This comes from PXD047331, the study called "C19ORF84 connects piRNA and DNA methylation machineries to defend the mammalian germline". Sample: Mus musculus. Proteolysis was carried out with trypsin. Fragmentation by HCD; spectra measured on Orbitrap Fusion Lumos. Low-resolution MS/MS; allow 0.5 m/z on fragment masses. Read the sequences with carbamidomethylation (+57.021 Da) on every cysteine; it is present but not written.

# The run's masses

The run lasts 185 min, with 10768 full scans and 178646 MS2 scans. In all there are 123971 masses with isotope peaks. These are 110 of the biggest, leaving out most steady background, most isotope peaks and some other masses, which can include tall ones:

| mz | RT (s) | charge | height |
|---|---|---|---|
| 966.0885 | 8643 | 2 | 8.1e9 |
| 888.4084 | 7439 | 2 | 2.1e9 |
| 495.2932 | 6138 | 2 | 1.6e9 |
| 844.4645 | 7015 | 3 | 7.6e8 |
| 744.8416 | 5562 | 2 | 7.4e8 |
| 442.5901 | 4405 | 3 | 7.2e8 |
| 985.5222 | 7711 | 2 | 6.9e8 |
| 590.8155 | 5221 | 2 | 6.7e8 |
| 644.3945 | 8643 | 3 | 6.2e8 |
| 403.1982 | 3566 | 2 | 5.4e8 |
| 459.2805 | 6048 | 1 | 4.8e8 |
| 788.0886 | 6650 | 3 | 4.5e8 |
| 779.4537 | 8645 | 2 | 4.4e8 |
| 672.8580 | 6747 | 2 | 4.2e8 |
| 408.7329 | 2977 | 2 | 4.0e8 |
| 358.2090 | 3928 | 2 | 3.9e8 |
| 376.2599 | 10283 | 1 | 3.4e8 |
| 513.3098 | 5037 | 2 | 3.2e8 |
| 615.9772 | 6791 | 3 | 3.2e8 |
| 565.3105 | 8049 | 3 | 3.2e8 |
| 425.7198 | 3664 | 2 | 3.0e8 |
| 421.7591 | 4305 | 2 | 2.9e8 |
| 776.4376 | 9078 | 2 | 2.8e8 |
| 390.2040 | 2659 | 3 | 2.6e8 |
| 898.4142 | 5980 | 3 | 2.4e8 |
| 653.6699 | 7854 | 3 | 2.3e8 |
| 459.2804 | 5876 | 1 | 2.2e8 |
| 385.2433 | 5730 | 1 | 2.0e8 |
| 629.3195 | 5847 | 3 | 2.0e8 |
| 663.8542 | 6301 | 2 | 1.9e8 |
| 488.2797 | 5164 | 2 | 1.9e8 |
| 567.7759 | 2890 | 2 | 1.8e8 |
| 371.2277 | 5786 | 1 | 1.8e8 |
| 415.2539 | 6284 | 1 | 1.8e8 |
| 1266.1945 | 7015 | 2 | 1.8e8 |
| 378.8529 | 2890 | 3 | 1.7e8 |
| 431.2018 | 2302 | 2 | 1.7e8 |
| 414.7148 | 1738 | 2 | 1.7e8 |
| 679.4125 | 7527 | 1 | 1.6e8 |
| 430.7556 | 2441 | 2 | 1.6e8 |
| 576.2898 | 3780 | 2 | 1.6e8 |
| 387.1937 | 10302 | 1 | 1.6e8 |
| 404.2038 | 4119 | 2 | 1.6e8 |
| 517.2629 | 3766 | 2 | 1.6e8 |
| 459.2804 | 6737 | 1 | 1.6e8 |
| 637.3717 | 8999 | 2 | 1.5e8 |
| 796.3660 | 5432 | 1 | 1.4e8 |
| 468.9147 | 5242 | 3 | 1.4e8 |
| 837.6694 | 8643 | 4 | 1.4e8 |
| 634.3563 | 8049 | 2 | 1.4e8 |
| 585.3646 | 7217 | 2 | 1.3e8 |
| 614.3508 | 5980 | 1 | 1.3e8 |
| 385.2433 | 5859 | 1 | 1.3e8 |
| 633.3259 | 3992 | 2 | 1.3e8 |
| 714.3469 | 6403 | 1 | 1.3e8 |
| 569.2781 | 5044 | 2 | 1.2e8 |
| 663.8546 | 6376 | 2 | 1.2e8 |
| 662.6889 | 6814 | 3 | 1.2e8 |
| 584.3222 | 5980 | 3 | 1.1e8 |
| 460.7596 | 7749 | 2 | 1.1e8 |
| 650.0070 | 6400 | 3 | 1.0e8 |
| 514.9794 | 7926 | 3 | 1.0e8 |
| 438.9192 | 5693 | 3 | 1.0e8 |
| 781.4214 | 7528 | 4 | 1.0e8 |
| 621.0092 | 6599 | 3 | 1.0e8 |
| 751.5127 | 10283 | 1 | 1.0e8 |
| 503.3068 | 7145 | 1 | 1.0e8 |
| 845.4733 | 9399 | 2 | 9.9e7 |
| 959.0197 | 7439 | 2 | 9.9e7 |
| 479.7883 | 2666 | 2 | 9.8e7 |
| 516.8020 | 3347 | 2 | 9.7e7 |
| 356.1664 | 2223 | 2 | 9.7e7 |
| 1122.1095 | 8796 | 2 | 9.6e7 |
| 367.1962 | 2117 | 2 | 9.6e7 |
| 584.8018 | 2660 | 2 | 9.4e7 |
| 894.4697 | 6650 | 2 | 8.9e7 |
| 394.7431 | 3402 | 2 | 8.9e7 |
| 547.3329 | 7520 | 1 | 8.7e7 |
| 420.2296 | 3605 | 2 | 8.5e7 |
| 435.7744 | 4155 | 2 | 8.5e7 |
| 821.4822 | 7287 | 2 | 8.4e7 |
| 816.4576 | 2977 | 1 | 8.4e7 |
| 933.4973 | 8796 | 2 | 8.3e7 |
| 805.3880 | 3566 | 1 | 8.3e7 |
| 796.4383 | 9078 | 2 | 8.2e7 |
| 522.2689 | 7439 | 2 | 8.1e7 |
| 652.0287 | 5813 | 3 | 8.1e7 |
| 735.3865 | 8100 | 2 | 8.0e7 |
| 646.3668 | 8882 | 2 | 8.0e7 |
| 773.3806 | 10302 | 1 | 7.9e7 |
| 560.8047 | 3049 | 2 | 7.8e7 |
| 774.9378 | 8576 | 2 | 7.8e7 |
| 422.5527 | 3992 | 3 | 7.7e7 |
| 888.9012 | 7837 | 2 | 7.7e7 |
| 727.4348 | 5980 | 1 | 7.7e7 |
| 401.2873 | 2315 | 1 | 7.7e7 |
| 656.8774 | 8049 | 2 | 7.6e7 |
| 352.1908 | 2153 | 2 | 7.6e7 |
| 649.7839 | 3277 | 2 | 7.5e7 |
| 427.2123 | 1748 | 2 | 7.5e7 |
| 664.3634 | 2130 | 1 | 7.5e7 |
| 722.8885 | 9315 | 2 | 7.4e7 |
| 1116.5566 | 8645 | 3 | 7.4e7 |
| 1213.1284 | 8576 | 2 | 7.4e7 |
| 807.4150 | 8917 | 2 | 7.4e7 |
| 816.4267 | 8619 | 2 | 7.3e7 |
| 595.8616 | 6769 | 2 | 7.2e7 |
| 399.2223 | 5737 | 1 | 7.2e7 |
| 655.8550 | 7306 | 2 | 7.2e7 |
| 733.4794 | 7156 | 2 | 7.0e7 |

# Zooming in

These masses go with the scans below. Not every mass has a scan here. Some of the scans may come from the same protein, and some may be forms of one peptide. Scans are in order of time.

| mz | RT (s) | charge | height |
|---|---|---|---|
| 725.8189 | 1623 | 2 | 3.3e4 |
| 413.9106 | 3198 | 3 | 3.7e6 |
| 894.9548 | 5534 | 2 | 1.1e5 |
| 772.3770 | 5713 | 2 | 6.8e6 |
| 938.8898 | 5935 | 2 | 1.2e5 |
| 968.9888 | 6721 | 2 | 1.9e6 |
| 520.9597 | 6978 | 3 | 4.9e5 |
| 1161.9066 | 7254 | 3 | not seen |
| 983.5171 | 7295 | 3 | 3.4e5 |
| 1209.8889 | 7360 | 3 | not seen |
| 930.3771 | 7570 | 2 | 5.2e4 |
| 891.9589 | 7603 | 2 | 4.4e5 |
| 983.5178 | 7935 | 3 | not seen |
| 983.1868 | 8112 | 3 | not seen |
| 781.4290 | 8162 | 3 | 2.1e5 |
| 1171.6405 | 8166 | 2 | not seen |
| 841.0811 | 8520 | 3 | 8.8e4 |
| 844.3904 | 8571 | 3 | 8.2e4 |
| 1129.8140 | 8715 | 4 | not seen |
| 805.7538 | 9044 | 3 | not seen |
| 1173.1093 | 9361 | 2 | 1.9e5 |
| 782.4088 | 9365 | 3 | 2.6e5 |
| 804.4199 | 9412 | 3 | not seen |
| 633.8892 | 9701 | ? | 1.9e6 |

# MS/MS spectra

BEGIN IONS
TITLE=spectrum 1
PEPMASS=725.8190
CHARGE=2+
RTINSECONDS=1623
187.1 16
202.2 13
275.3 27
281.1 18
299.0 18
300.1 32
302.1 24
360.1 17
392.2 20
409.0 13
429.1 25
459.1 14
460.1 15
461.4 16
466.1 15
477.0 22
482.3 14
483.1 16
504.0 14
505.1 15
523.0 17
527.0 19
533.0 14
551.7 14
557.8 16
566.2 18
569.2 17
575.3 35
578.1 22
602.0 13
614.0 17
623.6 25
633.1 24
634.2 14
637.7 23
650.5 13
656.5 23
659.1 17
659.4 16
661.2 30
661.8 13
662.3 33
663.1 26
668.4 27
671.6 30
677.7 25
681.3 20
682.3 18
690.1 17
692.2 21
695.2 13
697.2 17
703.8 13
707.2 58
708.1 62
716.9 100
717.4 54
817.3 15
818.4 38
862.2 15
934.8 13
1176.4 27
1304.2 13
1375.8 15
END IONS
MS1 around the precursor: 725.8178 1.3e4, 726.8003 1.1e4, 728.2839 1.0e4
Matched peaks:
* 187.1 = b2
* 275.3 = y2
* 302.1 = b3
* 461.4 = y4
* 504.0 = b5
* 575.3 = y10^2+
* 633.1 = b6
* 668.4 = y12^2+
* 716.9 = p-18^2+
* 818.4 = y7
* 862.2 = b8
* 1176.4 = b11
Matches:
#1 DADSDENDKGEKK (0.99)

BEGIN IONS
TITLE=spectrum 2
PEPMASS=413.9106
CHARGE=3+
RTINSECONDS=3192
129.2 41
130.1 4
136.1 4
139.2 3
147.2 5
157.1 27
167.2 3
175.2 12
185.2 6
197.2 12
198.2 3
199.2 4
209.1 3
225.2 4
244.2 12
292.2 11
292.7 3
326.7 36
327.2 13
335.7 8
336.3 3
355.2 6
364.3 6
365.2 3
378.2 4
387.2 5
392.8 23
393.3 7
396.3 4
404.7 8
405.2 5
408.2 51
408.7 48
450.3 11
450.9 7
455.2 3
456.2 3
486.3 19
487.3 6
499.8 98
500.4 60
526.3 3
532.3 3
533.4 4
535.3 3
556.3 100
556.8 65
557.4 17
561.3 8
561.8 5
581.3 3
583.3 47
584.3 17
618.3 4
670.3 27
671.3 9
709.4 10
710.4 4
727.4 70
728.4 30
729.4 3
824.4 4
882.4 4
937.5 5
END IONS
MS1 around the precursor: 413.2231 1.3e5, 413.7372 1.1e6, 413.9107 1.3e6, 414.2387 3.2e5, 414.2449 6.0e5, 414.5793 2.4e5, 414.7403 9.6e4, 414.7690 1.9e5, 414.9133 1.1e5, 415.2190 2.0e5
Matched peaks: none made
Matches: no confident match

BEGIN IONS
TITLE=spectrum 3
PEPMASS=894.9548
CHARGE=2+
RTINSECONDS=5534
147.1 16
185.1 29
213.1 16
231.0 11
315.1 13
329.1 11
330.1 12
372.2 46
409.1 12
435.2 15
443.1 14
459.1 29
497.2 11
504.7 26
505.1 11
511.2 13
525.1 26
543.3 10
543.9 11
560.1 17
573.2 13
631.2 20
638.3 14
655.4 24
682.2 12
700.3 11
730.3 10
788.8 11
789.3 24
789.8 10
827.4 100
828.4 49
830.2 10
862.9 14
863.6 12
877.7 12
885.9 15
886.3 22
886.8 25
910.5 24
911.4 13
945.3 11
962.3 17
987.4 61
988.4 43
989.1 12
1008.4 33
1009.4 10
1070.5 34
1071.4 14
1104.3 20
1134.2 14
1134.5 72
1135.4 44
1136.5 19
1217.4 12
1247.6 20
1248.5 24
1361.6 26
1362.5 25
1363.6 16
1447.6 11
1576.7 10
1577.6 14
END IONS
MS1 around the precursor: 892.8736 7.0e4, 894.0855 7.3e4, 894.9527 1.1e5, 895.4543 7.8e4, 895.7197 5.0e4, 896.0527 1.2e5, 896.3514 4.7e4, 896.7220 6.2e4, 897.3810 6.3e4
Matched peaks:
* 147.1 = y1
* 185.1 = a2
* 213.1 = b2
* 329.1 = a4
* 372.2 = y4
* 459.1 = y5
* 543.3 = y6-17
* 560.1 = y6
* 638.3 = b7-17
* 655.4 = b7
* 730.3 = y8
* 788.8 = y16^2+
* 827.4 = y9
* 828.4 = y9 iso1
* 885.9 = p-18^2+
* 945.3 = b9-17
* 962.3 = b9
* 987.4 = y10
* 988.4 = y10 iso1
* 1134.5 = y11
* 1135.4 = y11 iso1
* 1247.6 = y12
* 1361.6 = y13
* 1362.5 = y13 iso1
* 1576.7 = y16
Matches:
#1 VLSGANIM[+15.9949]CPGLTSPGAK (0.99)

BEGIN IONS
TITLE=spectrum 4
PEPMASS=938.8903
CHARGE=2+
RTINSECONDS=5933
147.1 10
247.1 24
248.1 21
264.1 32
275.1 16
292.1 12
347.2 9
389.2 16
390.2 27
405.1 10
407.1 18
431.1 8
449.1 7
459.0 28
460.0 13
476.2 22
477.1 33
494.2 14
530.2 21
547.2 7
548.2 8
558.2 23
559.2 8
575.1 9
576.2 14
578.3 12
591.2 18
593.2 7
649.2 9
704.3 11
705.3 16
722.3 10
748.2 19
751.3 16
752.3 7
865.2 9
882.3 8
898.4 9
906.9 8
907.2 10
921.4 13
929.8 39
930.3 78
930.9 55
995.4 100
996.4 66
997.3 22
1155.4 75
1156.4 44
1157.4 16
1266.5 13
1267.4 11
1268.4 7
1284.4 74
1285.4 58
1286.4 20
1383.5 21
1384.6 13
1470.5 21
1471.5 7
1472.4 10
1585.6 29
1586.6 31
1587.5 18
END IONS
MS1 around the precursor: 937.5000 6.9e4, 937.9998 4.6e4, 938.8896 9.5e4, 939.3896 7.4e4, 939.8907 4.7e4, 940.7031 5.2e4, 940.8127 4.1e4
Matched peaks:
* 147.1 = y1
* 248.1 = y2
* 264.1 = a2
* 275.1 = b2-17
* 292.1 = b2
* 347.2 = y3
* 389.2 = b3-18
* 390.2 = b3-17
* 407.1 = b3
* 476.2 = y4
* 477.1 = b4-17
* 494.2 = b4
* 575.1 = b5-18
* 576.2 = b5-17
* 578.3 = y9^2+
* 591.2 = y5
* 593.2 = b5
* 704.3 = b6-18
* 705.3 = b6-17
* 722.3 = b6
* 751.3 = y6
* 752.3 = y6 iso1
* 865.2 = b7-17
* 882.3 = b7
* 898.4 = y7
* 929.8 = p-18^2+
* 930.9 = p-17^2+
* 995.4 = y8
* 996.4 = y8 iso1
* 1155.4 = y9
* 1156.4 = y9 iso1
* 1266.5 = y10-18
* 1284.4 = y10
* 1285.4 = y10 iso1
* 1383.5 = y11
* 1384.6 = y11 iso1
* 1470.5 = y12
* 1471.5 = y12 iso1
* 1585.6 = y13
* 1586.6 = y13 iso1
Matches:
#1 QYDSVECPFCDEVTK (0.99)

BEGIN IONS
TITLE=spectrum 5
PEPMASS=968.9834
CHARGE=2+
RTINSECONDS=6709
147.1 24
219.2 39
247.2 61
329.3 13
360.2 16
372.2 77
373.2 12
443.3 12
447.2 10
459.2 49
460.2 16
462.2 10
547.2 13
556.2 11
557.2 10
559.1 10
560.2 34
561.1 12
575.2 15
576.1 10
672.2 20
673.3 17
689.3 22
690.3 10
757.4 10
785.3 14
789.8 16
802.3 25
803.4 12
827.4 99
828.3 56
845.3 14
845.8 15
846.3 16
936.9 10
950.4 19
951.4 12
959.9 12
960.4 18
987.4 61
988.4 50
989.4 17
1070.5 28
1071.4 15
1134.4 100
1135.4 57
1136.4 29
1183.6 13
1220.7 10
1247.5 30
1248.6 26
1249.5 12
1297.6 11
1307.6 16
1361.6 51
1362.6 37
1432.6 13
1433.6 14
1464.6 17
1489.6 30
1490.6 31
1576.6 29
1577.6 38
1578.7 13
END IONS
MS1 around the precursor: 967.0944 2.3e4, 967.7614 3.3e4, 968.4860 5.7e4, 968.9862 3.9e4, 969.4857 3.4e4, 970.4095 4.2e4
Compared with scan 3, the neutral mass is about 148.06 Da heavier. Recurring here: that scan's y1, y4, y5, y6, y9, y10 and y11. Shifted by that mass: scan 3's b7 to 803.4 (b8 here).
Matched peaks:
* 147.1 = y1
* 219.2 = a2
* 247.2 = b2
* 360.2 = b3
* 372.2 = y4
* 373.2 = y4 iso1
* 447.2 = b4
* 459.2 = y5
* 460.2 = y5 iso1
* 547.2 = a6
* 560.2 = y6
* 561.1 = y6 iso1
* 575.2 = b6
* 672.2 = b7-18
* 690.3 = b7
* 785.3 = b8-18
* 789.8 = y16^2+
* 803.4 = b8
* 827.4 = y9
* 828.3 = y9 iso1
* 845.8 = y17^2+
* 950.4 = b9
* 951.4 = b9 iso1
* 959.9 = p-18^2+
* 987.4 = y10
* 1134.4 = y11
* 1135.4 = y11 iso1
* 1247.5 = y12 or b12-17
* 1362.6 = y13
* 1433.6 = y14
* 1490.6 = y15
* 1577.6 = y16
* 1578.7 = y16 iso1
Matches:
#1 FVLSGAN[+0.9840]IM[+15.9949]CPGLTSPGAK (0.85)
#2 FVLSGANIM[+15.9949]CPGLTSPGAK via the M+1 peak (0.10)
A deamidated peptide is hard to tell from a heavier isotope of the unmodified one.

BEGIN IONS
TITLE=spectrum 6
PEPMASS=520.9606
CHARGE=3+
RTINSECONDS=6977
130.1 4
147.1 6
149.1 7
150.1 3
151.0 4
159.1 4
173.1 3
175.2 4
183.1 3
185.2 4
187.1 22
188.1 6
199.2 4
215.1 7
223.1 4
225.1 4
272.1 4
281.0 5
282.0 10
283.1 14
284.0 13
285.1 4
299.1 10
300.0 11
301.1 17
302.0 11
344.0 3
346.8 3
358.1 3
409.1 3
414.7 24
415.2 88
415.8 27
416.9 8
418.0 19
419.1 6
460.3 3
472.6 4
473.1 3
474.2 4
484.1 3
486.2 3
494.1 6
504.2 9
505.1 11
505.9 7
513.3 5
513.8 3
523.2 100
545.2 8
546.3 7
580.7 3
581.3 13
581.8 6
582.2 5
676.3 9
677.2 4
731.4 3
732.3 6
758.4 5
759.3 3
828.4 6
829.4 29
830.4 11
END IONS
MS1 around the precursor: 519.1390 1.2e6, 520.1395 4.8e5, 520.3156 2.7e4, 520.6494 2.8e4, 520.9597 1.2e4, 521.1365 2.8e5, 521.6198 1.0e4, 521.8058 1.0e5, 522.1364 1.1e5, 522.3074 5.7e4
Matched peaks:
* 147.1 = y1
* 183.1 = b2-17
* 282.0 = b3-17
* 299.1 = b3
* 301.1 = b6^2+
* 415.2 = b8^2+
* 460.3 = y4
* 581.3 = y10^2+
* 828.4 = b8
Matches:
#1 AKVTEAVECLLSLK (0.25)

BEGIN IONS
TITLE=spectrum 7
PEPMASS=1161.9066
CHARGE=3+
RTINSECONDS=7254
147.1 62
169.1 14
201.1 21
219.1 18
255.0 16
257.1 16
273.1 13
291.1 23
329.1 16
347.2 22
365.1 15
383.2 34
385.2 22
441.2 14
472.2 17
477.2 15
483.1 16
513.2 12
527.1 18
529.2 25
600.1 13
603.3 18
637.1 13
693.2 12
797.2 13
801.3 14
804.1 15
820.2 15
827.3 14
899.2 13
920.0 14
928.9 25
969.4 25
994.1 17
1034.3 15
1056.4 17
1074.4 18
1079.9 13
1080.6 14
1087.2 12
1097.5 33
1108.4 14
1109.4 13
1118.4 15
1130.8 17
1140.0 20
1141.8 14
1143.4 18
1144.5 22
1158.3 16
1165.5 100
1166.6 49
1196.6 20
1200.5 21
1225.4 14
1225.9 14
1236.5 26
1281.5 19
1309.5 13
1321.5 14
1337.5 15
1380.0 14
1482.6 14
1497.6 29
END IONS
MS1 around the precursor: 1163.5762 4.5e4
Matched peaks:
* 472.2 = y4
* 529.2 = y5
* 827.3 = y8
* 969.4 = y10
* 994.1 = b19^2+
* 1079.9 = y22^2+
* 1097.5 = b10
* 1165.5 = y12
* 1166.6 = y12 iso1
* 1225.4 = b11
* 1236.5 = y13
* 1309.5 = b12-17
* 1337.5 = y14
* 1482.6 = b14-18
* 1497.6 = y15 or b30-18^2+
Matches:
#1 TPQPETQDSLQTSSQSSALCTAPVAAANLGPSLR (0.90)

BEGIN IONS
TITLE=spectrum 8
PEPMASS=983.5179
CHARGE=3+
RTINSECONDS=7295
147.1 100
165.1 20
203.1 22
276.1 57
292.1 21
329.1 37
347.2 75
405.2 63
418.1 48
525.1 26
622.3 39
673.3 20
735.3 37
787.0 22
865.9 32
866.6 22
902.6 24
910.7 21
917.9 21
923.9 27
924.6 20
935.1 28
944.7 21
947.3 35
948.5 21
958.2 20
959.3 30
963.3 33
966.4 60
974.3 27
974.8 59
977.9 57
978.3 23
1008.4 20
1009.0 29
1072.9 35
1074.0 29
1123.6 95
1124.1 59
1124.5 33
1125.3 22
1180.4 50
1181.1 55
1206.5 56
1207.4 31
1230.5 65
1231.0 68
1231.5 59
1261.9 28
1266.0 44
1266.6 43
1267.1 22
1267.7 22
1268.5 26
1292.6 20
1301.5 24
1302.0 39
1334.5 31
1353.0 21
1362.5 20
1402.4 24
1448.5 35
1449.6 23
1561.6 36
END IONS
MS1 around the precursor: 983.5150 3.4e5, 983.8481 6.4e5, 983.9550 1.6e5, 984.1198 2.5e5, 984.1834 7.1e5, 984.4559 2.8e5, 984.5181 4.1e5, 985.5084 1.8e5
Matched peaks:
* 147.1 = y1
* 276.1 = b2
* 329.1 = b3-18
* 347.2 = b3
* 418.1 = b4
* 525.1 = y5
* 622.3 = y6
* 735.3 = y7
* 865.9 = y17^2+
* 923.9 = y18^2+
* 947.3 = y9
* 948.5 = y9 iso1
* 959.3 = y19^2+
* 1009.0 = y20^2+
* 1072.9 = y21^2+
* 1123.6 = y22^2+
* 1180.4 = y23^2+
* 1231.0 = y24^2+
* 1266.0 = y25^2+
* 1292.6 = y26-18^2+
* 1302.0 = y26^2+
Matches:
#1 M[+15.9949]QAAATLTEVAN[+0.9840]GIESLGVKPDLPPPPSK (0.80)

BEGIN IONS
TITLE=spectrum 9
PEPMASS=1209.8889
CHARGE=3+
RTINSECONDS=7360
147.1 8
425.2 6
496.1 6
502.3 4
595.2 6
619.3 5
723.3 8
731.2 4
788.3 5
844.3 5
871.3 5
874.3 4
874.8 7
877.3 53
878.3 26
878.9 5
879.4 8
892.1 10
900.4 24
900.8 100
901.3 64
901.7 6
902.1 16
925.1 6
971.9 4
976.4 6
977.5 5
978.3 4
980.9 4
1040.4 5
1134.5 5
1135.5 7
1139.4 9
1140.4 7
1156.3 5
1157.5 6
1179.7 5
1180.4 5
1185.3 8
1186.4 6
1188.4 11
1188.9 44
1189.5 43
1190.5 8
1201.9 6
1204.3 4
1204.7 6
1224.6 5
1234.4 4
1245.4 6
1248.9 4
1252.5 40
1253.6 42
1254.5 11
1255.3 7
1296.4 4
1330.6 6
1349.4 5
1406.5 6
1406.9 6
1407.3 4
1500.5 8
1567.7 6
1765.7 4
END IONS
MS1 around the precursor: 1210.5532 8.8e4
Matched peaks:
* 147.1 = y1
* 502.3 = y4
* 874.3 = b16^2+
* 877.3 = y7
* 878.3 = y7 iso1
* 1134.5 = y10
* 1139.4 = b10
* 1140.4 = b10 iso1
* 1185.3 = y32-17^3+ or y32-18^3+
* 1188.9 = y22^2+
* 1224.6 = a11
* 1252.5 = b11
Matches:
#1 GTSVM[+15.9949]VTHYFLPPDDAVQSDDDSGTVPDYNQLK (0.90)

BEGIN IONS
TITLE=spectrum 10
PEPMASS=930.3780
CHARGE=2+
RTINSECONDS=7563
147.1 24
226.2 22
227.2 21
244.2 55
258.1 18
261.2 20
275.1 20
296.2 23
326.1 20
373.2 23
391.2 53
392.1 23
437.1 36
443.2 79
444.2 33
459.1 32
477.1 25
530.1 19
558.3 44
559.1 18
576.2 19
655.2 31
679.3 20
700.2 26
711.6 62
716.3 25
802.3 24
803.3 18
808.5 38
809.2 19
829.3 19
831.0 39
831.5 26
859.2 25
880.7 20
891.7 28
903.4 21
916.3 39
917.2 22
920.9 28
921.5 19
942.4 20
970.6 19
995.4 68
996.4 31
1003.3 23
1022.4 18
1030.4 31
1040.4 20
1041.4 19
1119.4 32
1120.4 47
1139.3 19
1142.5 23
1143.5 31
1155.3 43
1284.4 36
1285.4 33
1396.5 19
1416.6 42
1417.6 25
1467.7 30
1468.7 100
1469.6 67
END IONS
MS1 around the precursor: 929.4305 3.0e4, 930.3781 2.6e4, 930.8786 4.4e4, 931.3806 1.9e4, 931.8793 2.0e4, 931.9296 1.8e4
Relative to scan 4, this peptide measures about 17.02 Da lighter. The peaks in common include that scan's y1, y8, y9 and y10. Shifted by that mass: that scan's b2 to 275.1, b4 to 477.1, b5 to 576.2.
Matched peaks:
* 147.1 = y1
* 258.1 = b2-17
* 275.1 = b2
* 459.1 = b4-18
* 477.1 = b4
* 558.3 = b5-18
* 576.2 = b5
* 921.5 = p-18^2+
* 995.4 = y8
* 996.4 = y8 iso1
* 1155.3 = y9
* 1284.4 = y10
* 1285.4 = y10 iso1
Matches:
#1 [-17.0265]-QYDSVECPFCDEVTK (0.90)

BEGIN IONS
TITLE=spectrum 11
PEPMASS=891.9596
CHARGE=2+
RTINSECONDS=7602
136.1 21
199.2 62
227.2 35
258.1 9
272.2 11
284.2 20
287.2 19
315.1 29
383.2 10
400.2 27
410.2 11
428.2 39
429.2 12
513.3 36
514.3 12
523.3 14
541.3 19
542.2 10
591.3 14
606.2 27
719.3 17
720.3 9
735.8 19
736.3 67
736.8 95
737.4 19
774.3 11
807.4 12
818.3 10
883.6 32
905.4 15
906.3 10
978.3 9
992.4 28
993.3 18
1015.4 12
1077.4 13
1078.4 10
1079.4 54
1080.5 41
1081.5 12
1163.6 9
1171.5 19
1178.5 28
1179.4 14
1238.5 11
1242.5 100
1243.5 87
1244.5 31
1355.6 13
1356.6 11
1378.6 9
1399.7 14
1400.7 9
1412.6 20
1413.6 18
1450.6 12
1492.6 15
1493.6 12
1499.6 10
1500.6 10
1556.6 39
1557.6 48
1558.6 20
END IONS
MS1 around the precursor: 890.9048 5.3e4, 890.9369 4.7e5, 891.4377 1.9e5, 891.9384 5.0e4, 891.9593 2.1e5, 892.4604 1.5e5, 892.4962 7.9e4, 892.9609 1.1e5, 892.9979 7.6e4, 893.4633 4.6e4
Matched peaks:
* 136.1 = Imm-Y
* 199.2 = a2
* 227.2 = b2
* 284.2 = b3
* 400.2 = a5
* 410.2 = b5-18
* 428.2 = b5
* 429.2 = b5 iso1
* 513.3 = a6
* 523.3 = b6-18
* 541.3 = b6
* 606.2 = y5
* 719.3 = y6
* 720.3 = y6 iso1
* 818.3 = y7
* 905.4 = y8
* 906.3 = y8 iso1
* 992.4 = y9
* 993.3 = y9 iso1
* 1079.4 = y10
* 1080.5 = y10 iso1
* 1242.5 = y11
* 1243.5 = y11 iso1
* 1355.6 = y12
* 1356.6 = y12 iso1
* 1412.6 = y13
* 1413.6 = y13 iso1
* 1499.6 = y14
* 1500.6 = y14 iso1
* 1556.6 = y15
Matches:
#1 ILGSGIYSSSVLHGM[+15.9949]VF (0.99)

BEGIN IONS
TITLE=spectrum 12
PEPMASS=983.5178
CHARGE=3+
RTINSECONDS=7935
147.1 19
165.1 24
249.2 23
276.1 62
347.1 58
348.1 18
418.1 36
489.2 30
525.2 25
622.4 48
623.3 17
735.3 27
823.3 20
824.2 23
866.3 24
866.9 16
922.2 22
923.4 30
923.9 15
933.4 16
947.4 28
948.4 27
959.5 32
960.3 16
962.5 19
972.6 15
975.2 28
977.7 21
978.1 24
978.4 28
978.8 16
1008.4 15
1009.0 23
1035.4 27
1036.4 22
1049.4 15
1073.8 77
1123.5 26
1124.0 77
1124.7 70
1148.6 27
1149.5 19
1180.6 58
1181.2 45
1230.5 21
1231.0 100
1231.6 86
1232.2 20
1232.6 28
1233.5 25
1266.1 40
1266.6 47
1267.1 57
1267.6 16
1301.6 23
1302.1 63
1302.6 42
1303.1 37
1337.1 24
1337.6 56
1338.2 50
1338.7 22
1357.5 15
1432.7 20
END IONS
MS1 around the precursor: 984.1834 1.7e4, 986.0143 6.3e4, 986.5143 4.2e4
Matched peaks:
* 147.1 = y1
* 276.1 = b2
* 347.1 = b3
* 418.1 = b4
* 489.2 = b5
* 525.2 = y5
* 622.4 = y6
* 623.3 = y6 iso1
* 735.3 = y7
* 866.3 = y17^2+
* 923.4 = y18^2+
* 933.4 = b9
* 947.4 = y9
* 959.5 = y19^2+
* 977.7 = p-18^3+
* 1009.0 = y20^2+
* 1124.0 = y22^2+
* 1180.6 = y23^2+
* 1231.0 = y24^2+
* 1231.6 = y12
* 1266.6 = y25^2+
* 1302.1 = y26^2+
* 1337.6 = y27^2+
Matches:
#1 M[+15.9949]QAAATLTEVAN[+0.9840]GIESLGVKPDLPPPPSK (0.60)

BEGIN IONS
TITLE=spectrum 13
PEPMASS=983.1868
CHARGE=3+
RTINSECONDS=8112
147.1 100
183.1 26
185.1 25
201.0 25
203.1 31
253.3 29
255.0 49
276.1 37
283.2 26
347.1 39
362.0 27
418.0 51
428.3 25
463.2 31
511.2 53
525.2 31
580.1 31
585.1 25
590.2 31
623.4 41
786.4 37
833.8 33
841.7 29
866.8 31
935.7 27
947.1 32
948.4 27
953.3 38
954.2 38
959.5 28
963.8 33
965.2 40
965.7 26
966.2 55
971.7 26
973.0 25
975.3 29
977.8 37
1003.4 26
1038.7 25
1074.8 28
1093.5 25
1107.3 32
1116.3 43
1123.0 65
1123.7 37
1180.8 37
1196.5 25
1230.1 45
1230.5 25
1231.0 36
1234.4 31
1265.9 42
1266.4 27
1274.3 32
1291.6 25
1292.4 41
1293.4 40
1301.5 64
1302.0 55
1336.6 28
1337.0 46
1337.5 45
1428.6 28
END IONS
Matched peaks:
* 147.1 = y1
* 276.1 = b2
* 347.1 = b3
* 418.0 = b4
* 428.3 = y4
* 525.2 = y5
* 590.2 = b6
* 1107.3 = b22^2+
* 1123.0 = y22^2+
* 1230.1 = y24^2+
* 1265.9 = y25^2+
* 1301.5 = y26^2+
* 1337.0 = y27^2+
Matches:
#1 M[+15.9949]QAAATLTEVANGIESLGVKPDLPPPPSK (0.90)

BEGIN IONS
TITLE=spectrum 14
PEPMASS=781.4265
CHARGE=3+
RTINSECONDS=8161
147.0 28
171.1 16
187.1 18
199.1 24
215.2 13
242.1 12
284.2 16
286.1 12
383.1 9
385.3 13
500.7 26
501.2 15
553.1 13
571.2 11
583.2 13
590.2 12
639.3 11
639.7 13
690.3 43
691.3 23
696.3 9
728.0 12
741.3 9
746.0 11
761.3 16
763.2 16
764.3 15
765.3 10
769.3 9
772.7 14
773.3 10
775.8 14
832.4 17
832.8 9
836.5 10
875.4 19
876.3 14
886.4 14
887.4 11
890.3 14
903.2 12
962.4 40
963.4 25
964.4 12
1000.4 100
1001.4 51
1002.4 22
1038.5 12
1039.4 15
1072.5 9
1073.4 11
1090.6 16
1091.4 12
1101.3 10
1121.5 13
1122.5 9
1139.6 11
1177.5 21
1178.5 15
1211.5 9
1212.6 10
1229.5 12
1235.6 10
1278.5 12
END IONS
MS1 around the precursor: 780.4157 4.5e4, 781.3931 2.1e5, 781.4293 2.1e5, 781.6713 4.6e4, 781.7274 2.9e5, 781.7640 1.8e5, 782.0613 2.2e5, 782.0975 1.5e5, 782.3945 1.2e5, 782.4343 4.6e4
Matched peaks:
* 147.0 = y1
* 171.1 = a2
* 199.1 = b2
* 286.1 = b3
* 383.1 = b4
* 690.3 = y6
* 691.3 = y6 iso1
* 761.3 = y7
* 875.4 = y8
* 962.4 = y9
* 963.4 = y9 iso1
* 1038.5 = b11
* 1072.5 = y10-18 or y21^2+
* 1073.4 = y10-17
* 1090.6 = y10
* 1091.4 = y10 iso1
* 1139.6 = b12
Matches:
#1 VVSPGIDLSGLTLQSNAPSM[+15.9949]LVK (0.99)

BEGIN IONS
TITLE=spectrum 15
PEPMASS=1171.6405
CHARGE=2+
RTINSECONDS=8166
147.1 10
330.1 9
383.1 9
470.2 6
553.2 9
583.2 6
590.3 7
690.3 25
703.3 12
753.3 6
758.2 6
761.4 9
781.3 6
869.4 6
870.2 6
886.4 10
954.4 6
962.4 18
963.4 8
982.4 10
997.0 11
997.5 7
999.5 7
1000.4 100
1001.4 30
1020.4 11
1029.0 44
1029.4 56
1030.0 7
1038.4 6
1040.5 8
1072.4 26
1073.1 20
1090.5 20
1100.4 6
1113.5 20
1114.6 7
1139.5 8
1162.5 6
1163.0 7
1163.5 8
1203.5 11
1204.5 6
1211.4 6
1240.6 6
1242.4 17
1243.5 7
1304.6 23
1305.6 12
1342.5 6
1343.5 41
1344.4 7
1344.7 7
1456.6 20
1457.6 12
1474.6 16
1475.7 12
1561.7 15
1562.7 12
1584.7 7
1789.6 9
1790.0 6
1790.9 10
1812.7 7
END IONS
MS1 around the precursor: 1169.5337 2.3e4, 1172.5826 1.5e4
Same neutral mass as scan 14, at another charge and at about the same time. The peaks in common include that scan's b4, b11, b12, y1, y6, y7, y9 and y10.
Matched peaks:
* 147.1 = y1
* 383.1 = b4
* 553.2 = b6
* 690.3 = y6
* 753.3 = a8
* 761.4 = y7
* 781.3 = b8
* 886.4 = y17-18^2+
* 962.4 = y9
* 963.4 = y9 iso1
* 1020.4 = b11-18
* 1029.4 = y20^2+
* 1038.4 = b11
* 1072.4 = y10-18 or y21^2+
* 1090.5 = y10
* 1139.5 = b12
* 1162.5 = p-18^2+
* 1163.5 = p-17^2+
* 1203.5 = y11
* 1204.5 = y11 iso1
* 1304.6 = y12
* 1305.6 = y12 iso1
* 1456.6 = y14-18
* 1474.6 = y14
* 1475.7 = y14 iso1
* 1561.7 = y15
* 1562.7 = y15 iso1
* 1790.0 = y17
Matches:
#1 VVSPGIDLSGLTLQSNAPSM[+15.9949]LVK (0.99)

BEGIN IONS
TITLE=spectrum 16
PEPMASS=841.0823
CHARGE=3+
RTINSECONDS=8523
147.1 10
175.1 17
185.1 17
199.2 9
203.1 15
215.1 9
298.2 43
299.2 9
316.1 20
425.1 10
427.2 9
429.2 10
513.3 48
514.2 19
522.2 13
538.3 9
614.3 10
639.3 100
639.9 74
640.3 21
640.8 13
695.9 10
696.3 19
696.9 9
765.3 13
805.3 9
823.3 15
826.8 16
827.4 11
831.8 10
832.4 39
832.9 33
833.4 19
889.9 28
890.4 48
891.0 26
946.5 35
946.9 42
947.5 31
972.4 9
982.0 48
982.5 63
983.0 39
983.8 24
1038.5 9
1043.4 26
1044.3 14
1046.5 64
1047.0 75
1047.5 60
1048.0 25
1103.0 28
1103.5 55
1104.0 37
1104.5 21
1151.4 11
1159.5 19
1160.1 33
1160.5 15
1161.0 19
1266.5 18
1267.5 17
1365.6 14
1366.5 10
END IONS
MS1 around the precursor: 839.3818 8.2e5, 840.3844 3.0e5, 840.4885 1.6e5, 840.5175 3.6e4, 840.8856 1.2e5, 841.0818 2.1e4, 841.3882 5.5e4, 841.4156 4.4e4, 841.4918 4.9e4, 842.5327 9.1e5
Matched peaks: none made
Matches: no reliable match

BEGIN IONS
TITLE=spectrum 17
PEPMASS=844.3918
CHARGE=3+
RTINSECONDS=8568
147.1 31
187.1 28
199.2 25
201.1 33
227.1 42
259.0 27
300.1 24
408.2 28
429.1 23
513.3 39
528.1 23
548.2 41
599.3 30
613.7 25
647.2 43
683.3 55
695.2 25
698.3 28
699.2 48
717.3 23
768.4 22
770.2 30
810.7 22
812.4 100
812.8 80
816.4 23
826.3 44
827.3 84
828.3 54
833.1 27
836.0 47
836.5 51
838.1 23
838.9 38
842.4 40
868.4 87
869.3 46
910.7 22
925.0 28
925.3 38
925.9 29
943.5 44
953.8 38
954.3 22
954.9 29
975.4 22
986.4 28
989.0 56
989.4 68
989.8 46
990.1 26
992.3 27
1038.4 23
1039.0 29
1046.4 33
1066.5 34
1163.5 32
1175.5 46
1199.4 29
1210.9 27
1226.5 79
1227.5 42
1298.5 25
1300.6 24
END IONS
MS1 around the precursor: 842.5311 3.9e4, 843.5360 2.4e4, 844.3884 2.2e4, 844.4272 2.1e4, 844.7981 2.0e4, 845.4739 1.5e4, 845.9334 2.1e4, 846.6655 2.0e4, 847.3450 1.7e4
Matched peaks: none made
Matches: none found

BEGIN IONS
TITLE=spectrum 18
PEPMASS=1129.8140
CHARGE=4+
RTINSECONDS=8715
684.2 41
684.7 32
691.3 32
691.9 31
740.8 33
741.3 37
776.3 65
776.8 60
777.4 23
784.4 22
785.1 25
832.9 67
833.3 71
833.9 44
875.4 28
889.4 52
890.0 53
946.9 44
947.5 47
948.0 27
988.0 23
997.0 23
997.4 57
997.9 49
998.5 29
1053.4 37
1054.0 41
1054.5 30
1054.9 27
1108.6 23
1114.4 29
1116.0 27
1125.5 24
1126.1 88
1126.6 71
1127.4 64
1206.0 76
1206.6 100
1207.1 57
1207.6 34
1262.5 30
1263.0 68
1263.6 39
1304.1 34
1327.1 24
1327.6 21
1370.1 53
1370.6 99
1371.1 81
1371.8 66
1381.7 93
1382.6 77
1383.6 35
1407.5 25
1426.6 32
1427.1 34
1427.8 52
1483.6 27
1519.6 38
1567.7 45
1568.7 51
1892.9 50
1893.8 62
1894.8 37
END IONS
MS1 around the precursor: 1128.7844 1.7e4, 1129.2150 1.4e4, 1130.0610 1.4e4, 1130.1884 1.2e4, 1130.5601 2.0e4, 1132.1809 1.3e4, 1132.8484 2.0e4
Matched peaks:
* 684.2 = b12^2+
* 740.8 = b13^2+
* 776.3 = b14^2+
* 784.4 = y12^2+
* 832.9 = b15^2+
* 889.4 = b16^2+
* 997.0 = b18^2+
* 1054.0 = b19^2+ or y17^2+
* 1125.5 = p-18^4+
* 1126.1 = y19^2+
* 1206.6 = y20^2+
* 1263.0 = y21^2+
* 1327.1 = y22^2+
* 1327.6 = b35^3+
* 1370.6 = y23^2+
* 1381.7 = y11
* 1382.6 = y11 iso1
* 1407.5 = y36^3+
* 1427.1 = y24^2+
* 1483.6 = y25^2+
* 1567.7 = y12
* 1568.7 = b28^2+
* 1892.9 = y15
* 1893.8 = y15 iso1
Matches:
#1 SPIM[+15.9949]QGNTEQHQLALISQLCGSITPEVWPNVDKYELFEK (0.90)

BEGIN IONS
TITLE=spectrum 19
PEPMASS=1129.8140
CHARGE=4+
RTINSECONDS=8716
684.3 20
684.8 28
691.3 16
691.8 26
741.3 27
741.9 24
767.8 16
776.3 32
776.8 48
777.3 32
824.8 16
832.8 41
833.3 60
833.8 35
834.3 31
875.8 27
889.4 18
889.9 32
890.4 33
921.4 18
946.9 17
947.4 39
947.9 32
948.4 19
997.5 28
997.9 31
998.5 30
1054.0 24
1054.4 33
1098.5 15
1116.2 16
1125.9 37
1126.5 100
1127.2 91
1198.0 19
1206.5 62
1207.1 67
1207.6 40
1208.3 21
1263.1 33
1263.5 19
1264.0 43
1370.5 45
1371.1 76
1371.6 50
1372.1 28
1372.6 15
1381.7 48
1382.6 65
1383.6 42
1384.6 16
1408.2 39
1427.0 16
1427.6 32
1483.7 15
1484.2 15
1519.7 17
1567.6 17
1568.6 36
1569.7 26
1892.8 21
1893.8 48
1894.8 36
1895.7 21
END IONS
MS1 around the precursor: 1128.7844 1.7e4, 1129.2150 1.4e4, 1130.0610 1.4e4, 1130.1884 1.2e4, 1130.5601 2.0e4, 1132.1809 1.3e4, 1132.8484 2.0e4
The same precursor as scan 18 and at about the same time. Shared peaks include that scan's y12, y15, y19^2+, y20^2+, y21^2+, y23^2+, y24^2+ and y25^2+.
Matched peaks:
* 684.3 = b12^2+
* 691.3 = y11^2+
* 741.3 = b13^2+
* 776.3 = b14^2+
* 832.8 = b15^2+
* 889.4 = b16^2+
* 997.5 = y16^2+ or b18^2+
* 1054.0 = b19^2+ or y17^2+
* 1126.5 = y19^2+
* 1206.5 = y20^2+
* 1263.1 = y21^2+
* 1370.5 = y23^2+
* 1381.7 = y11
* 1427.0 = y24^2+
* 1483.7 = y25^2+
* 1567.6 = y12
* 1568.6 = b28^2+
* 1892.8 = y15
Matches:
#1 SPIM[+15.9949]QGNTEQHQLALISQLCGSITPEVWPNVDKYELFEK (0.90)

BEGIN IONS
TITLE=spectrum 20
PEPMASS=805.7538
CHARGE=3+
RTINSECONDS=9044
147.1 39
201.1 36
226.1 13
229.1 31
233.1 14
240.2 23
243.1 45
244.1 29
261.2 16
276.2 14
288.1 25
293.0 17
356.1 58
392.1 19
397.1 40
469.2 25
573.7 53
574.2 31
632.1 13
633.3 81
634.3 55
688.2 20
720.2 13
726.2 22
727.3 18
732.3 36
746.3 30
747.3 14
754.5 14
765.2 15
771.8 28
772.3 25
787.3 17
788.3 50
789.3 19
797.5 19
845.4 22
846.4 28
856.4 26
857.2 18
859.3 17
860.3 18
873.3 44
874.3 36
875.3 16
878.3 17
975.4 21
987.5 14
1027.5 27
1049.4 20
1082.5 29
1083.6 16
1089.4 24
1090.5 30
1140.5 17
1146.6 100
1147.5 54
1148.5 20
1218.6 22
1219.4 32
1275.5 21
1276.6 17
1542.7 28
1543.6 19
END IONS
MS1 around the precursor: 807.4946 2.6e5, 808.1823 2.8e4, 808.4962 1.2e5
Matched peaks:
* 147.1 = y1
* 226.1 = y2-18 or b2-17
* 243.1 = b2
* 244.1 = y2
* 356.1 = b3
* 469.2 = b4
* 573.7 = y9^2+
* 632.1 = y5
* 746.3 = y6
* 747.3 = y6 iso1
* 771.8 = y13^2+
* 845.4 = y14^2+ or a7
* 856.4 = b7-17
* 857.2 = b7-17 iso1
* 859.3 = y7
* 873.3 = b7
* 1027.5 = b9
* 1049.4 = y8
* 1140.5 = b10
* 1146.6 = y9
* 1147.5 = y9 iso1
* 1275.5 = y10
* 1276.6 = y10 iso1
* 1542.7 = y13
* 1543.6 = y13 iso1
Matches:
#1 NQLLEQFPGIEPW[+3.9949]LNQIM[+15.9949]PK (0.90)

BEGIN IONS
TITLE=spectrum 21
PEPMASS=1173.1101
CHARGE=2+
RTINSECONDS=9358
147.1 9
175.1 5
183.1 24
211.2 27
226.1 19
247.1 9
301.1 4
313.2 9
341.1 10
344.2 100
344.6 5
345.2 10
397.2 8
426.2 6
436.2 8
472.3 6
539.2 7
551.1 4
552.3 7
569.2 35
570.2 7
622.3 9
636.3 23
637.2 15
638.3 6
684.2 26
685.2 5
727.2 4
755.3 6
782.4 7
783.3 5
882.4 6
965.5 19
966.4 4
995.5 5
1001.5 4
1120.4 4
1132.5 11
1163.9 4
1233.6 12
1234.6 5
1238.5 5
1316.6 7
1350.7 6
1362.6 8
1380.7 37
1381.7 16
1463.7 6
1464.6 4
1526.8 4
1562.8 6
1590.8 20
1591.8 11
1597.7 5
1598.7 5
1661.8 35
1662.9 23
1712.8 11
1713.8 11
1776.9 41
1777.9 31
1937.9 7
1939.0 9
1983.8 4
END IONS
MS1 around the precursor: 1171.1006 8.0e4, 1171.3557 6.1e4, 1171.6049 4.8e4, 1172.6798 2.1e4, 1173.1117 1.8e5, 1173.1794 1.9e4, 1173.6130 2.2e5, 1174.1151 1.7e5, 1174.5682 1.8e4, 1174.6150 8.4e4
Matched peaks:
* 247.1 = y2
* 313.2 = b3
* 344.2 = y3
* 426.2 = b4
* 472.3 = y4
* 539.2 = b5
* 552.3 = y5-17
* 569.2 = y5
* 570.2 = y5 iso1
* 636.3 = b6-18
* 684.2 = y6
* 685.2 = y6 iso1
* 755.3 = y7
* 782.4 = y14^2+
* 882.4 = b8
* 965.5 = y9
* 966.4 = y9 iso1
* 995.5 = b9
* 1001.5 = b18^2+
* 1132.5 = b10
* 1233.6 = b11
* 1234.6 = b11 iso1
* 1350.7 = y12
* 1362.6 = b12-18
* 1380.7 = b12
* 1381.7 = b12 iso1
* 1463.7 = y13
* 1464.6 = y13 iso1
* 1590.8 = b14
* 1591.8 = b14 iso1
* 1661.8 = b15
* 1662.9 = b15 iso1
* 1776.9 = b16
* 1777.9 = b16 iso1
Matches:
#1 ALQLLDEVLHTM[+15.9949]PIADPQPLD (0.99)

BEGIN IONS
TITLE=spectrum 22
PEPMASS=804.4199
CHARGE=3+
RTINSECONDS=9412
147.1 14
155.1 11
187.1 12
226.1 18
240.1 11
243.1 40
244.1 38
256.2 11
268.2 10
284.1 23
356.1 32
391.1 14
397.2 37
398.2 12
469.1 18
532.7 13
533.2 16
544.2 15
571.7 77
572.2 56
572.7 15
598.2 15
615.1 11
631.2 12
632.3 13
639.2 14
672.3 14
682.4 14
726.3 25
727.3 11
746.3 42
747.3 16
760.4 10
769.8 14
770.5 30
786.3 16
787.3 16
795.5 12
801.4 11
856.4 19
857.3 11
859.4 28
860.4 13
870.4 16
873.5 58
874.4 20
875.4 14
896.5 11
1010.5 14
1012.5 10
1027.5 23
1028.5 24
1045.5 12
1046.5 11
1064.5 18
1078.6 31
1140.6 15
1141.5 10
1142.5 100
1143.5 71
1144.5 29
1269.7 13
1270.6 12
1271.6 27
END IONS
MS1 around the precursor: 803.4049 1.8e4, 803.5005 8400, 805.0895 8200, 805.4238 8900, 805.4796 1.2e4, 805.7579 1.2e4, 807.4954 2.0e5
Compared with scan 20, this peptide measures about 4.00 Da lighter. Recurring here: scan 20's b7, b9, b10, y1, y2, y5, y6 and y7. Moved by the same mass, divided by the ion's charge: scan 20's y8 to 1045.5, y9 to 1142.5, y9^2+ to 571.7, y10 to 1271.6, y13^2+ to 769.8.
Matched peaks:
* 147.1 = y1
* 226.1 = y2-18 or b2-17
* 243.1 = b2
* 244.1 = y2
* 356.1 = b3
* 391.1 = y3
* 469.1 = b4
* 571.7 = y9^2+
* 598.2 = b5
* 632.3 = y5
* 726.3 = b6
* 727.3 = b6 iso1
* 746.3 = y6
* 747.3 = y6 iso1
* 769.8 = y13^2+
* 859.4 = y7
* 860.4 = y7 iso1
* 873.5 = b7
* 874.4 = b7 iso1
* 1010.5 = b9-17
* 1027.5 = b9
* 1028.5 = y17^2+
* 1045.5 = y8
* 1140.6 = b10
* 1141.5 = b10 iso1
* 1142.5 = y9
* 1143.5 = y9 iso1
* 1269.7 = b11
* 1270.6 = b11 iso1
* 1271.6 = y10
Matches:
#1 NQLLEQFPGIEPWLNQIM[+15.9949]PK (0.99)

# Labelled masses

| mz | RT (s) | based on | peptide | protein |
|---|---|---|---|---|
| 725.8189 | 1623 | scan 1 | DADSDENDKGEKK | Pum1 |
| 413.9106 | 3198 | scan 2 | not assigned | - |
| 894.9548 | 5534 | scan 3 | VLSGANIM[+15.9949]CPGLTSPGAK | Mcts1 (or a close relative) |
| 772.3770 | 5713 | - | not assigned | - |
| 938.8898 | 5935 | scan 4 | QYDSVECPFCDEVTK | Cdk9 |
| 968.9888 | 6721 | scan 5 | FVLSGAN[+0.9840]IM[+15.9949]CPGLTSPGAK | Mcts1 (or a close relative) |
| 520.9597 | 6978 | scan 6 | AKVTEAVECLLSLK (only a guess) | Eprs1, if the peptide is right |
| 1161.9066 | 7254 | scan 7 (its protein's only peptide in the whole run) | TPQPETQDSLQTSSQSSALCTAPVAAANLGPSLR | Sohlh1 (rests on one peptide) |
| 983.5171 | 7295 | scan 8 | M[+15.9949]QAAATLTEVAN[+0.9840]GIESLGVKPDLPPPPSK (uncertain) | Hcfc1, if the peptide is right |
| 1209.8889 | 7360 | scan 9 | GTSVM[+15.9949]VTHYFLPPDDAVQSDDDSGTVPDYNQLK | Hcfc1 |
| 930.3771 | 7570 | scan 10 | [-17.0265]-QYDSVECPFCDEVTK | Cdk9 |
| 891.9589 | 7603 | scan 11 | ILGSGIYSSSVLHGM[+15.9949]VF | Cct8 |
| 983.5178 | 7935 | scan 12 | M[+15.9949]QAAATLTEVAN[+0.9840]GIESLGVKPDLPPPPSK (uncertain) | Hcfc1, if the peptide is right |
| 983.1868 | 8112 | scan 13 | M[+15.9949]QAAATLTEVANGIESLGVKPDLPPPPSK | Hcfc1 |
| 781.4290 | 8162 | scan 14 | VVSPGIDLSGLTLQSNAPSM[+15.9949]LVK | Smad4 |
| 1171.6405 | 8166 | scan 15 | VVSPGIDLSGLTLQSNAPSM[+15.9949]LVK | Smad4 |
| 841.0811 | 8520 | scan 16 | not assigned | - |
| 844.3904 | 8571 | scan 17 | not assigned | - |
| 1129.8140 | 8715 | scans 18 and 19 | SPIM[+15.9949]QGNTEQHQLALISQLCGSITPEVWPNVDKYELFEK | Cdk9 |
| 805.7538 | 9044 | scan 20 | NQLLEQFPGIEPW[+3.9949]LNQIM[+15.9949]PK | Mcts1 |
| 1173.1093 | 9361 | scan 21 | ALQLLDEVLHTM[+15.9949]PIADPQPLD | Smad4 |
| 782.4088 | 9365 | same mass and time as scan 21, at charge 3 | ALQLLDEVLHTM[+15.9949]PIADPQPLD | Smad4 |
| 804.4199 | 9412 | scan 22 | NQLLEQFPGIEPWLNQIM[+15.9949]PK | Mcts1 |
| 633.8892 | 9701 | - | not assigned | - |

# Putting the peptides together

- Scans 3, 5, 20 and 22: 3 peptides of Malignant T-cell-amplified sequence 1 (Mcts1, Q9DB27). These scans cover residues 27-46 and 104-122 of its 181 residues. 2 of the peptides could also come from a close relative.
- Scans 4, 10, 18 and 19: 2 peptides of Cyclin-dependent kinase 9 (Cdk9, Q99J95). These scans cover residues 4-18 and 226-264 of its 372 residues.
- Scans 9 and 13: 2 peptides of Host cell factor 1 (Hcfc1, Q61191). These scans cover residues 1785-1813 and 1830-1862 of its 2045 residues. Scans 8 and 12 may belong here too.
- Scans 14, 15 and 21: 2 peptides of Mothers against decapentaplegic homolog 4 (Smad4, P97471). These scans cover residues 136-158 and 531-551 of its 551 residues.